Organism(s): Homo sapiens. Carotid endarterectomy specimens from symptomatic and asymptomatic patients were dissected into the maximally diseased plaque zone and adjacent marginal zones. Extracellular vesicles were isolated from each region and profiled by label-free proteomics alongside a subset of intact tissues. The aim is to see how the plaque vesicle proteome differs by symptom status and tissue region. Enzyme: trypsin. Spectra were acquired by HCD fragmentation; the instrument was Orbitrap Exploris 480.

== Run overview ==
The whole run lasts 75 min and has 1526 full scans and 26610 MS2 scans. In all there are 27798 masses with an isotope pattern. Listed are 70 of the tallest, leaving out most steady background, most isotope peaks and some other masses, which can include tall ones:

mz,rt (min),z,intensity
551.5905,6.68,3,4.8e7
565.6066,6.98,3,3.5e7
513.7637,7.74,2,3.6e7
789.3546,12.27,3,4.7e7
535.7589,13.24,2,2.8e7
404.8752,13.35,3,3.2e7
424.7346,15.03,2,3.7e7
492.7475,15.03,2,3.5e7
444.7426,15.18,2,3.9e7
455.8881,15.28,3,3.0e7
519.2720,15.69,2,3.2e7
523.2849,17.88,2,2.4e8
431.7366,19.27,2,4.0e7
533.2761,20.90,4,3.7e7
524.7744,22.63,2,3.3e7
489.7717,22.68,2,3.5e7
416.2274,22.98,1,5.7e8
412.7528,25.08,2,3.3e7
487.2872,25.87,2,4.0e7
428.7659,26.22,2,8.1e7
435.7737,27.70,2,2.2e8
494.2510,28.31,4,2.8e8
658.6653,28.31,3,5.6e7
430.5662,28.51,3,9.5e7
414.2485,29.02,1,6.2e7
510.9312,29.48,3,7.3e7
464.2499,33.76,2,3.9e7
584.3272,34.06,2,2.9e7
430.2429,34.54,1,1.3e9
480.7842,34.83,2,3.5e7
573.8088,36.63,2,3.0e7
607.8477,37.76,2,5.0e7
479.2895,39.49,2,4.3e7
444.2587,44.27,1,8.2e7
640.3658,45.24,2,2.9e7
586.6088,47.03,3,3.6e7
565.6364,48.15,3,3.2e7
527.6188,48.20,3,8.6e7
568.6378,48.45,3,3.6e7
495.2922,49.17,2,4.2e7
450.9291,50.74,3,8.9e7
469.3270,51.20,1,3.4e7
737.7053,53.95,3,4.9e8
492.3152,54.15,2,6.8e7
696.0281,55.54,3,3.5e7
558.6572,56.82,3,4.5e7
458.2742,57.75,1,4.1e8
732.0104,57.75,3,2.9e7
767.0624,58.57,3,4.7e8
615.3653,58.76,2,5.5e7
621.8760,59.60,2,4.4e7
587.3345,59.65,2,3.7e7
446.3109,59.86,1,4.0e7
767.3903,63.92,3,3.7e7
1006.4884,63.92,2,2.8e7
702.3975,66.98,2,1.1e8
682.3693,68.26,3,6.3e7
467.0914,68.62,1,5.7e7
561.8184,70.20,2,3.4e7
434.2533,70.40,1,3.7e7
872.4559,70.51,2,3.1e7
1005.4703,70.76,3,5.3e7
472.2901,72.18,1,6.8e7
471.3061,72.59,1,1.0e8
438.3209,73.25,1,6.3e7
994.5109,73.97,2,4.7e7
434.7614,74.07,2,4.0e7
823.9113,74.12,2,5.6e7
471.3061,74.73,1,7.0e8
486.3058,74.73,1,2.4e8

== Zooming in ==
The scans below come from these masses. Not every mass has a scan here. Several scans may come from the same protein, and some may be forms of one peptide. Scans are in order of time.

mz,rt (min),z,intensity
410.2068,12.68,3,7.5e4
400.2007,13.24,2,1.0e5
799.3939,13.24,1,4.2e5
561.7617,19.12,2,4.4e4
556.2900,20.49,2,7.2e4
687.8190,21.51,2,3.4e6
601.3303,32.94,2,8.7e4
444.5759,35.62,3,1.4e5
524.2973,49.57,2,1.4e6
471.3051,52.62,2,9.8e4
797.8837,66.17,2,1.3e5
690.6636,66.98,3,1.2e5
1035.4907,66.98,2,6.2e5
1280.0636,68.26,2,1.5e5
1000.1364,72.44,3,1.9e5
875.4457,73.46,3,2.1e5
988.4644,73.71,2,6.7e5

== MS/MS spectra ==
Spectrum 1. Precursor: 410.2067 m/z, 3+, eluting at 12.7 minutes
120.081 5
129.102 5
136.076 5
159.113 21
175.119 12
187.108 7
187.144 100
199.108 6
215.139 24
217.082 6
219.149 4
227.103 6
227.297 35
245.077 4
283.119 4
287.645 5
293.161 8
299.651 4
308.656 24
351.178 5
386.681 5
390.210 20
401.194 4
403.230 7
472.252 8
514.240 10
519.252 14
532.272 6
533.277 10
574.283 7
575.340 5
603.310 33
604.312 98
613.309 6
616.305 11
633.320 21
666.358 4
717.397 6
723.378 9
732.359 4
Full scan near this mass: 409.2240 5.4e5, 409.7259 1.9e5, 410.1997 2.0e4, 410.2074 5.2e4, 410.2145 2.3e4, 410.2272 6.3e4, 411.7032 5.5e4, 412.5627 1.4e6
Potential peptides:
#1 VNH[Oxidation]FVPEAGSR (55%)
Protein: Collagen alpha-3(VI) chain (COL6A3, P12111), if the peptide is right
Interpreted peaks:
120.081 5 imm(F)
129.102 5 unassigned
136.076 5 unassigned
159.113 21 unassigned
175.119 12 y1
187.108 7 unassigned
187.144 100 unassigned
199.108 6 unassigned
215.139 24 unassigned
217.082 6 unassigned
219.149 4 unassigned
227.103 6 unassigned
227.297 35 unassigned
245.077 4 unassigned
283.119 4 unassigned
287.645 5 unassigned
293.161 8 unassigned
299.651 4 y6-18^2+
308.656 24 y6^2+
351.178 5 unassigned
386.681 5 unassigned
390.210 20 y4
401.194 4 unassigned
403.230 7 unassigned
472.252 8 unassigned
514.240 10 b4
519.252 14 y5
532.272 6 unassigned
533.277 10 unassigned
574.283 7 unassigned
575.340 5 unassigned
603.310 33 unassigned
604.312 98 unassigned
613.309 6 b5
616.305 11 y6
633.320 21 unassigned
666.358 4 unassigned
717.397 6 unassigned
723.378 9 unassigned
732.359 4 unassigned

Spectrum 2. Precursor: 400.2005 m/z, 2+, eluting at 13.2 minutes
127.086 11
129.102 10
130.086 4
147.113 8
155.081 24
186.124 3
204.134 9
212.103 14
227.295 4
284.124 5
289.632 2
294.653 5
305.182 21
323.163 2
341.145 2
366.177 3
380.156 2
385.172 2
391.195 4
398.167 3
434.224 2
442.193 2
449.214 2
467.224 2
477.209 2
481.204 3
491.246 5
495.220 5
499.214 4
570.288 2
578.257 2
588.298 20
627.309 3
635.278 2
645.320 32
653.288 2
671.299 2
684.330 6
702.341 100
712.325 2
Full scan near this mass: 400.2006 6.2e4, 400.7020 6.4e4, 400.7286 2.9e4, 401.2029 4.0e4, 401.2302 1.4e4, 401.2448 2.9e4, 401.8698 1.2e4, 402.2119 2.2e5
Potential peptides:
#1 PGGPGETGK (99%)
Protein: Collagen alpha-3(VI) chain (COL6A3, P12111)
Interpreted peaks:
127.086 11 a2
129.102 10 y1-18
130.086 4 y1-17
147.113 8 y1
155.081 24 b2
186.124 3 y2-18
204.134 9 y2
212.103 14 b3
227.295 4 unassigned
284.124 5 int. PGE
289.632 2 unassigned
294.653 5 y6^2+
305.182 21 y3
323.163 2 y7^2+
341.145 2 int. GPGE
366.177 3 b5
380.156 2 unassigned
385.172 2 int. PGET
391.195 4 p-18^2+
398.167 3 unassigned
434.224 2 y4
442.193 2 int. PGETG
449.214 2 unassigned
467.224 2 a6
477.209 2 b6-18
481.204 3 unassigned
491.246 5 y5
495.220 5 b6
499.214 4 unassigned
570.288 2 y6-18
578.257 2 b7-18
588.298 20 y6
627.309 3 y7-18
635.278 2 b8-18
645.320 32 y7
653.288 2 b8
671.299 2 unassigned
684.330 6 y8-18
702.341 100 y8
712.325 2 unassigned

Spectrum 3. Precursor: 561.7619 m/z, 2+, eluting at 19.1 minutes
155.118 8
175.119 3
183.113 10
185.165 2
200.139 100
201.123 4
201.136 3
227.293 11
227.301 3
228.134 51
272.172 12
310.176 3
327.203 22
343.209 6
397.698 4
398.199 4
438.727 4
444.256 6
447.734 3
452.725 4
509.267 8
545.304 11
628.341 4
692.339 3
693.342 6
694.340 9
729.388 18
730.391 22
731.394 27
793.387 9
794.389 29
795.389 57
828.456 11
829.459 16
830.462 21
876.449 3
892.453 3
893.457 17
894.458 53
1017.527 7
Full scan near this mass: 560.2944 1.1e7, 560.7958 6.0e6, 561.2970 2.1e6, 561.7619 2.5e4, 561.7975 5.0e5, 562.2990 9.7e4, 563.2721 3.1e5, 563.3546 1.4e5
Potential peptides: unidentified

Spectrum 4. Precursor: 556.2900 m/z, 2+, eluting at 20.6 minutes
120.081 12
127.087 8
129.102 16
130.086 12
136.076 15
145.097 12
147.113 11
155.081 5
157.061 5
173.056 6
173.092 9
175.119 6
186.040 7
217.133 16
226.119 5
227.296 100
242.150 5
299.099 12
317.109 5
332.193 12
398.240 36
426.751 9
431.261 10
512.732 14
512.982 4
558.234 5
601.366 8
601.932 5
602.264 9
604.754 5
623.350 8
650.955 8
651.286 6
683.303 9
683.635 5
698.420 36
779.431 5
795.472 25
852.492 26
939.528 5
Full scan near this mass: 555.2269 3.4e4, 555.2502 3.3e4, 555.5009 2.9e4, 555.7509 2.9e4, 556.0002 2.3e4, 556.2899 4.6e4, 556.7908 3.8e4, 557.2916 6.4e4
Potential peptides:
#1 GN[Deamidated]SGPPGIVGQK (98%)
Protein: Collagen alpha-3(VI) chain (COL6A3, P12111)
Interpreted peaks:
120.081 12 unassigned
127.087 8 int. GP-28
129.102 16 y1-18
130.086 12 y1-17
136.076 15 unassigned
145.097 12 unassigned
147.113 11 y1
155.081 5 int. GP
157.061 5 unassigned
173.056 6 b2
173.092 9 unassigned
175.119 6 unassigned
186.040 7 unassigned
217.133 16 unassigned
226.119 5 unassigned
227.296 100 unassigned
242.150 5 unassigned
299.099 12 b4-18
317.109 5 b4
332.193 12 y3
398.240 36 y8^2+
426.751 9 y9^2+
431.261 10 y4
512.732 14 unassigned
512.982 4 unassigned
558.234 5 unassigned
601.366 8 y6
601.932 5 unassigned
602.264 9 unassigned
604.754 5 unassigned
623.350 8 unassigned
650.955 8 unassigned
651.286 6 unassigned
683.303 9 unassigned
683.635 5 unassigned
698.420 36 y7
779.431 5 unassigned
795.472 25 y8
852.492 26 y9
939.528 5 y10

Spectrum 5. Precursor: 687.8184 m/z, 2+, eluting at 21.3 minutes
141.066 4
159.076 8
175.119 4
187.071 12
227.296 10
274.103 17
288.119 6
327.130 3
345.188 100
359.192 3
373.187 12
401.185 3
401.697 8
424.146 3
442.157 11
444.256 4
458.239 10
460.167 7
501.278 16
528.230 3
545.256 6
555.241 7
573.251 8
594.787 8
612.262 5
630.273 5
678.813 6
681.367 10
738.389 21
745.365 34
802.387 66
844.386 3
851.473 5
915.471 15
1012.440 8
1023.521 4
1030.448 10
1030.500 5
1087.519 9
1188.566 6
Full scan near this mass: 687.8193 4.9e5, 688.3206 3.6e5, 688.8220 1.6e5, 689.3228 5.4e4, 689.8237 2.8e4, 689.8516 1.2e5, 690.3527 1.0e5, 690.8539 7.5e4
Potential peptides:
#1 GETGDLGPM[Oxidation]GVP[Oxidation]GR (60%)
#2 GETGDLGP[Oxidation]MGVP[Oxidation]GR (15%)
The peaks do not settle the modification site.
Protein: Collagen alpha-3(VI) chain (COL6A3, P12111), if the peptide is right
Interpreted peaks (top candidate):
141.066 4 unassigned
159.076 8 a2
175.119 4 y1
187.071 12 b2
227.296 10 unassigned
274.103 17 int. TGD
288.119 6 b3
327.130 3 b4-18
345.188 100 y3
359.192 3 unassigned
373.187 12 y7^2+
401.185 3 int. PM[Oxidation]GV
401.697 8 y8^2+
424.146 3 unassigned
442.157 11 b5-18
444.256 4 y4
458.239 10 y9^2+
460.167 7 b5
501.278 16 y5
528.230 3 unassigned
545.256 6 a6
555.241 7 b6-18
573.251 8 b6
594.787 8 y12^2+
612.262 5 b7-18
630.273 5 b7
678.813 6 p-18^2+
681.367 10 y7-64
738.389 21 y8-64
745.365 34 y7
802.387 66 y8
844.386 3 unassigned
851.473 5 y9-64
915.471 15 y9
1012.440 8 b11-18
1023.521 4 y11-64
1030.448 10 b11
1030.500 5 y10
1087.519 9 y11
1188.566 6 y12

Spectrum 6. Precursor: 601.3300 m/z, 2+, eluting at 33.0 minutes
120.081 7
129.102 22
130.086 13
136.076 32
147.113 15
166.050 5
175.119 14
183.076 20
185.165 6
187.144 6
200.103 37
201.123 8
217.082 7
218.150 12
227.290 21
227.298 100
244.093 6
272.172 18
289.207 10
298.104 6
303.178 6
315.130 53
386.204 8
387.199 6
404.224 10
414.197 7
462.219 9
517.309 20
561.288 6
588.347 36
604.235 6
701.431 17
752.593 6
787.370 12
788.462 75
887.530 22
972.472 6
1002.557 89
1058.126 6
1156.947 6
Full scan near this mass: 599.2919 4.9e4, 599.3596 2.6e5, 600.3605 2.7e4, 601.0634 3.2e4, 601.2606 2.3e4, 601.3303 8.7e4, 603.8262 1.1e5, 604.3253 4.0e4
Potential peptides:
#1 AQDVSLALTQR (99%)
Protein: Collagen alpha-3(VI) chain (COL6A3, P12111)
Interpreted peaks:
120.081 7 unassigned
129.102 22 unassigned
130.086 13 unassigned
136.076 32 unassigned
147.113 15 unassigned
166.050 5 unassigned
175.119 14 y1
183.076 20 b2-17
185.165 6 unassigned
187.144 6 unassigned
200.103 37 b2
201.123 8 int. SL
217.082 7 unassigned
218.150 12 unassigned
227.290 21 unassigned
227.298 100 unassigned
244.093 6 int. QD
272.172 18 unassigned
289.207 10 unassigned
298.104 6 b3-17
303.178 6 y2
315.130 53 b3
386.204 8 a4
387.199 6 y3-17
404.224 10 y3
414.197 7 b4
462.219 9 unassigned
517.309 20 y4
561.288 6 unassigned
588.347 36 y5
604.235 6 unassigned
701.431 17 y6
752.593 6 unassigned
787.370 12 unassigned
788.462 75 y7
887.530 22 y8
972.472 6 unassigned
1002.557 89 y9
1058.126 6 unassigned
1156.947 6 unassigned

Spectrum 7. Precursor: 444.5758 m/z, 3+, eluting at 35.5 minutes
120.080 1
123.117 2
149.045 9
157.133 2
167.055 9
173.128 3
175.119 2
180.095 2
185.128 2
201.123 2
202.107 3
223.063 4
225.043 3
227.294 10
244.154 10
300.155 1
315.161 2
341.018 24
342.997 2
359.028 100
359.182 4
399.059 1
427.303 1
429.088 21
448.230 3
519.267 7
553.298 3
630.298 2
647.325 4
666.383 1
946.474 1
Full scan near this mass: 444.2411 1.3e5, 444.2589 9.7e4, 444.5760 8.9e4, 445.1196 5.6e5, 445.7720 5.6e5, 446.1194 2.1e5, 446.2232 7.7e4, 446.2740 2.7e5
Potential peptides: unassigned

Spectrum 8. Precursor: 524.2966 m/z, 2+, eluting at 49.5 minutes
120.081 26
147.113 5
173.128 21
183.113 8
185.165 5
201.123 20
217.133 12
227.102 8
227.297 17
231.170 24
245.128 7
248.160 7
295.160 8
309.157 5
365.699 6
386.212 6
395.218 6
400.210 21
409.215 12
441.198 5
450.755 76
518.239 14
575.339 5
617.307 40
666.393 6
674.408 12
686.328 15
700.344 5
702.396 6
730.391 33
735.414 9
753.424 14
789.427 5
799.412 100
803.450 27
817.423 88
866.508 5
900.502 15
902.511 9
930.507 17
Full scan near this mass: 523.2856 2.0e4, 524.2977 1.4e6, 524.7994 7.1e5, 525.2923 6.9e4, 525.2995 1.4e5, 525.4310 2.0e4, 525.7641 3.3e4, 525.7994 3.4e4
Potential peptides:
#1 M[Oxidation]RDVVLSIV (99%)
Protein: Collagen alpha-3(VI) chain (COL6A3, P12111)
Interpreted peaks:
120.081 26 unassigned
147.113 5 unassigned
173.128 21 int. LS-28
183.113 8 int. LS-18
185.165 5 unassigned
201.123 20 int. LS
217.133 12 unassigned
227.102 8 unassigned
227.297 17 unassigned
231.170 24 y2
245.128 7 unassigned
248.160 7 unassigned
295.160 8 unassigned
309.157 5 b5^2+
365.699 6 b6^2+
386.212 6 unassigned
395.218 6 unassigned
400.210 21 b7-18^2+
409.215 12 b7^2+
441.198 5 unassigned
450.755 76 unassigned
518.239 14 b4
575.339 5 unassigned
617.307 40 b5
666.393 6 b6-64
674.408 12 unassigned
686.328 15 unassigned
700.344 5 unassigned
702.396 6 a6
730.391 33 b6
735.414 9 unassigned
753.424 14 b7-64
789.427 5 a7
799.412 100 b7-18
803.450 27 unassigned
817.423 88 b7
866.508 5 b8-64
900.502 15 unassigned
902.511 9 a8
930.507 17 b8

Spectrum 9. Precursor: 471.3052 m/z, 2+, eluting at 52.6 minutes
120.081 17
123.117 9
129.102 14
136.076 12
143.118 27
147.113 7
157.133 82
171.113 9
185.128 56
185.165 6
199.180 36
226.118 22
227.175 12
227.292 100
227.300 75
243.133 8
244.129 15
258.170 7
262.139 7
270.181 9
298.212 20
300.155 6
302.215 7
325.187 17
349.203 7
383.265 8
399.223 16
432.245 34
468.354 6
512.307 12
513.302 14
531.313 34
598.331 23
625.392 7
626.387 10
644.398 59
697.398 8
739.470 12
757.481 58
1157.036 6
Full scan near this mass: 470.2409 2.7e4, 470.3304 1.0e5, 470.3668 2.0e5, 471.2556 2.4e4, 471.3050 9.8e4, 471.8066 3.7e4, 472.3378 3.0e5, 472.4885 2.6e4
Potential peptides:
#1 LIAIVDVAK (45%)
#2 LIIAVDVAK (30%)
These differ by one swap of neighbours.
Interpreted peaks (top candidate):
120.081 17 unassigned
123.117 9 unassigned
129.102 14 y1-18
136.076 12 unassigned
143.118 27 unassigned
147.113 7 y1
157.133 82 unassigned
171.113 9 unassigned
185.128 56 unassigned
185.165 6 unassigned
199.180 36 a2
226.118 22 unassigned
227.175 12 b2
227.292 100 unassigned
227.300 75 unassigned
243.133 8 unassigned
244.129 15 unassigned
258.170 7 unassigned
262.139 7 unassigned
270.181 9 unassigned
298.212 20 b3
300.155 6 unassigned
302.215 7 unassigned
325.187 17 unassigned
349.203 7 unassigned
383.265 8 unassigned
399.223 16 int. AIVD
432.245 34 y4
468.354 6 unassigned
512.307 12 unassigned
513.302 14 y5-18
531.313 34 y5
598.331 23 unassigned
625.392 7 b6
626.387 10 y6-18
644.398 59 y6
697.398 8 unassigned
739.470 12 unassigned
757.481 58 unassigned
1157.036 6 unassigned

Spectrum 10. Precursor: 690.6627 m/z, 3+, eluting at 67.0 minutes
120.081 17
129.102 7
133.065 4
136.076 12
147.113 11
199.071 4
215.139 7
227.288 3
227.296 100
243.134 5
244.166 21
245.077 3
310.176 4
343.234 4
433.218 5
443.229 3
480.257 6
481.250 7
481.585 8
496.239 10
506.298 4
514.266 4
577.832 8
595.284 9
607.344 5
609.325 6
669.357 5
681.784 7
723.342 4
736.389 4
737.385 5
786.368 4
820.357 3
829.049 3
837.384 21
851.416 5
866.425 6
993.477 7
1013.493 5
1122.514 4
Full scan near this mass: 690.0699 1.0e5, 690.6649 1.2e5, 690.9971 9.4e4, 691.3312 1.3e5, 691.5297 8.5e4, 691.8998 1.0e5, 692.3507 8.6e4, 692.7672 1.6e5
Potential peptides:
#1 ELAFALDTSEGVNQDTFGR (90%)
Protein: Collagen alpha-3(VI) chain (COL6A3, P12111)
Interpreted peaks:
120.081 17 imm(F)
129.102 7 unassigned
133.065 4 unassigned
136.076 12 unassigned
147.113 11 unassigned
199.071 4 unassigned
215.139 7 a2
227.288 3 unassigned
227.296 100 unassigned
243.134 5 b2
244.166 21 unassigned
245.077 3 unassigned
310.176 4 unassigned
343.234 4 unassigned
433.218 5 unassigned
443.229 3 b4-18
480.257 6 y4
481.250 7 unassigned
481.585 8 unassigned
496.239 10 unassigned
506.298 4 unassigned
514.266 4 b5-18
577.832 8 unassigned
595.284 9 y5
607.344 5 unassigned
609.325 6 unassigned
669.357 5 unassigned
681.784 7 unassigned
723.342 4 y6
736.389 4 unassigned
737.385 5 unassigned
786.368 4 unassigned
820.357 3 y7-17
829.049 3 unassigned
837.384 21 y7
851.416 5 unassigned
866.425 6 unassigned
993.477 7 y9
1013.493 5 unassigned
1122.514 4 y10

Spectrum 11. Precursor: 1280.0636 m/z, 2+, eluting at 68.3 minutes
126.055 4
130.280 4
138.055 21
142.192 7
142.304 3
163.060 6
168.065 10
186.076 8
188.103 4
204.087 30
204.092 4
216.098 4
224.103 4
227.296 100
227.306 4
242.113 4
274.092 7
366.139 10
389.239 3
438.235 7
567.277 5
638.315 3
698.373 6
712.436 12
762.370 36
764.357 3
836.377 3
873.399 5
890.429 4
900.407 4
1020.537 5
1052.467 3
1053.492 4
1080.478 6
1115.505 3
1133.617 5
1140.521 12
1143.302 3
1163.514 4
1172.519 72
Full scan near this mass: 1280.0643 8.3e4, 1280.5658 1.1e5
Potential peptides:
#1 NTPSGPVEAFDFDEYQPEM[Oxidation]LEK (80%)
#2 NTPSGPVEAFDFDEYQP[Oxidation]EMLEK (10%)
The peaks do not settle the modification site.
Protein: Collagen alpha-3(VI) chain (COL6A3, P12111)
Interpreted peaks (top candidate):
126.055 4 unassigned
130.280 4 unassigned
138.055 21 unassigned
142.192 7 unassigned
142.304 3 unassigned
163.060 6 unassigned
168.065 10 unassigned
186.076 8 unassigned
188.103 4 a2
204.087 30 unassigned
204.092 4 unassigned
216.098 4 b2
224.103 4 int. PSG-18
227.296 100 unassigned
227.306 4 unassigned
242.113 4 int. PSG
274.092 7 unassigned
366.139 10 unassigned
389.239 3 y3
438.235 7 int. PSGPV
567.277 5 int. PSGPVE
638.315 3 unassigned
698.373 6 y6-64
712.436 12 unassigned
762.370 36 y6
764.357 3 b8-18
836.377 3 b9-17
873.399 5 y7-17
890.429 4 y7
900.407 4 unassigned
1020.537 5 unassigned
1052.467 3 unassigned
1053.492 4 y8
1080.478 6 y18^2+
1115.505 3 b11
1133.617 5 unassigned
1140.521 12 y20-64^2+
1143.302 3 unassigned
1163.514 4 y20-18^2+
1172.519 72 y20^2+

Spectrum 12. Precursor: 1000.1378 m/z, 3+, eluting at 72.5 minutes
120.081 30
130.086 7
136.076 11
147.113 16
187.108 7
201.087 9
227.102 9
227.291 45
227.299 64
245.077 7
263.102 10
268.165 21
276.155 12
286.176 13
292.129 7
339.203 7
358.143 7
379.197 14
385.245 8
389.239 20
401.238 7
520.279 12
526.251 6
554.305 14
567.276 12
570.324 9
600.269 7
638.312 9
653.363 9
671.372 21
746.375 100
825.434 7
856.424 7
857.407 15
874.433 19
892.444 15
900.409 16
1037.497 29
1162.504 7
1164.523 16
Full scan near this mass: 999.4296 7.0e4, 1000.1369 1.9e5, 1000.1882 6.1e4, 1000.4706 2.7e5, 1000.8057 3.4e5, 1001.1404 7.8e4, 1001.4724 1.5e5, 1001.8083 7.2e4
Potential peptides:
#1 VSVVANTPSGPVEAFDFDEYQPEMLEK (90%)
Protein: Collagen alpha-3(VI) chain (COL6A3, P12111)
Interpreted peaks:
120.081 30 imm(F)
130.086 7 y1-17
136.076 11 imm(Y)
147.113 16 y1
187.108 7 b2
201.087 9 int. EA
227.102 9 int. PE
227.291 45 unassigned
227.299 64 unassigned
245.077 7 int. DE
263.102 10 int. FD
268.165 21 b3-18
276.155 12 y2
286.176 13 b3
292.129 7 int. YQ
339.203 7 unassigned
358.143 7 int. PEM
379.197 14 unassigned
385.245 8 b4
389.239 20 y3
401.238 7 unassigned
520.279 12 y4
526.251 6 unassigned
554.305 14 unassigned
567.276 12 int. PSGPVE
570.324 9 b6
600.269 7 int. PEMLE
638.312 9 unassigned
653.363 9 b7-18
671.372 21 b7
746.375 100 y6
825.434 7 unassigned
856.424 7 y7-18
857.407 15 y7-17
874.433 19 y7
892.444 15 unassigned
900.409 16 unassigned
1037.497 29 y8
1162.504 7 unassigned
1164.523 16 y20^2+

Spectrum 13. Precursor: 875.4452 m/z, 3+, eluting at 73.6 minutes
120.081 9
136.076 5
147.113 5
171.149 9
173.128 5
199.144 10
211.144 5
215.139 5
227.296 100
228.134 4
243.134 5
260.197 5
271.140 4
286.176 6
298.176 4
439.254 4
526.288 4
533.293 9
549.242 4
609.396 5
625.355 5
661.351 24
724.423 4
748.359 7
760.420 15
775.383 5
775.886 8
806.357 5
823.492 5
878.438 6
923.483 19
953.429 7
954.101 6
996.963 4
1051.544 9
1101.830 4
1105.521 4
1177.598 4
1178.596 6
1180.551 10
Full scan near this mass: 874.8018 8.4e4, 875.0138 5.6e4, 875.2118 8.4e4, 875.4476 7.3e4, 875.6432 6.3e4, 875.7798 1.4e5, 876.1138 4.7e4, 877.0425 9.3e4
Potential peptides:
#1 VVSPIIDVINM[Oxidation]DNFQYVGASADLK (99%)
Protein: Polypeptide N-acetylgalactosaminyltransferase 2 (GALNT2, Q10471)
Interpreted peaks:
120.081 9 imm(F)
136.076 5 imm(Y)
147.113 5 y1
171.149 9 a2
173.128 5 unassigned
199.144 10 b2
211.144 5 unassigned
215.139 5 unassigned
227.296 100 unassigned
228.134 4 int. VGA
243.134 5 unassigned
260.197 5 y2
271.140 4 unassigned
286.176 6 b3
298.176 4 int. SPI
439.254 4 int. PIID
526.288 4 unassigned
533.293 9 y5
549.242 4 unassigned
609.396 5 b6
625.355 5 unassigned
661.351 24 y7
724.423 4 b7
748.359 7 unassigned
760.420 15 y8
775.383 5 unassigned
775.886 8 unassigned
806.357 5 unassigned
823.492 5 b8
878.438 6 unassigned
923.483 19 y9
953.429 7 unassigned
954.101 6 unassigned
996.963 4 unassigned
1051.544 9 y10
1101.830 4 unassigned
1105.521 4 unassigned
1177.598 4 unassigned
1178.596 6 unassigned
1180.551 10 unassigned

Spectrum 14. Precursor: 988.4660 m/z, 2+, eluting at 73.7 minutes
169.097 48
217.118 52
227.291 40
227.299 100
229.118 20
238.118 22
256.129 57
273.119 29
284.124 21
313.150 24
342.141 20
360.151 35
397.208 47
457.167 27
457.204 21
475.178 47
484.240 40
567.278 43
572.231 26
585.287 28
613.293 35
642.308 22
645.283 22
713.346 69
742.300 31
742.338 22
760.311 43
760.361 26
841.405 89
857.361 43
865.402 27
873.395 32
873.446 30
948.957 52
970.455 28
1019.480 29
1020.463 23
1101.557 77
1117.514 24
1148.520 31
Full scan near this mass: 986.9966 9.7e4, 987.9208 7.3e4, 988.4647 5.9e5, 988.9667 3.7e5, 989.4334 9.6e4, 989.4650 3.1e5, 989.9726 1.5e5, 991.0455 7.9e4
Potential peptides:
#1 IDGATQSSPAEPKSEDADR via the M+2 peak (30%)
Protein: Leucine-rich repeat flightless-interacting protein 1 (LRRFIP1, Q32MZ4), if the peptide is right
Interpreted peaks:
169.097 48 unassigned
217.118 52 unassigned
227.291 40 unassigned
227.299 100 unassigned
229.118 20 b2
238.118 22 unassigned
256.129 57 unassigned
273.119 29 y2-17
284.124 21 unassigned
313.150 24 unassigned
342.141 20 unassigned
360.151 35 unassigned
397.208 47 unassigned
457.167 27 unassigned
457.204 21 unassigned
475.178 47 unassigned
484.240 40 unassigned
567.278 43 unassigned
572.231 26 unassigned
585.287 28 unassigned
613.293 35 unassigned
642.308 22 y12-18^2+
645.283 22 unassigned
713.346 69 unassigned
742.300 31 unassigned
742.338 22 b8-18
760.311 43 unassigned
760.361 26 b8
841.405 89 unassigned
857.361 43 unassigned
865.402 27 unassigned
873.395 32 y17^2+
873.446 30 unassigned
948.957 52 unassigned
970.455 28 unassigned
1019.480 29 unassigned
1020.463 23 unassigned
1101.557 77 unassigned
1117.514 24 y10
1148.520 31 unassigned

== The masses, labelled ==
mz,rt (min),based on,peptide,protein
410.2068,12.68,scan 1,VNH[Oxidation]FVPEAGSR (uncertain),"COL6A3, if the peptide is right"
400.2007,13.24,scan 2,PGGPGETGK,COL6A3
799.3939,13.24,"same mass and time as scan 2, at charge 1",PGGPGETGK,COL6A3
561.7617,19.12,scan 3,no label,-
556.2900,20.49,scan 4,GN[Deamidated]SGPPGIVGQK,COL6A3
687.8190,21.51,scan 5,GETGDLGPM[Oxidation]GVP[Oxidation]GR (uncertain),"COL6A3, if the peptide is right"
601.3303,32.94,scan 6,AQDVSLALTQR,COL6A3
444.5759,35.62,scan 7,no label,-
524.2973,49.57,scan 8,M[Oxidation]RDVVLSIV,COL6A3
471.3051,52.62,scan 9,LIAIVDVAK (only a guess),-
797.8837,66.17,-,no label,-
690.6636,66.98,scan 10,ELAFALDTSEGVNQDTFGR,COL6A3
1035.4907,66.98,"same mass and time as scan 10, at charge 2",ELAFALDTSEGVNQDTFGR,COL6A3
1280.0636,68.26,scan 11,NTPSGPVEAFDFDEYQPEM[Oxidation]LEK (site uncertain),COL6A3
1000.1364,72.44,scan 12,VSVVANTPSGPVEAFDFDEYQPEMLEK,COL6A3
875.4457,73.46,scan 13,VVSPIIDVINM[Oxidation]DNFQYVGASADLK,GALNT2
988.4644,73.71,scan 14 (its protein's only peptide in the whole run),IDGATQSSPAEPKSEDADR via the M+2 peak (only a guess),"LRRFIP1, if the peptide is right (rests on one peptide)"

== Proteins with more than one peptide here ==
- Scans 2, 4, 6, 8, 10, 11 and 12: 7 peptides of Collagen alpha-3(VI) chain (COL6A3, P12111). These scans cover residues 1759-1769, 1887-1913, 2188-2196, 2344-2355 and 2402-2429 of its 3177 residues. Scans 1 and 5 may belong here too.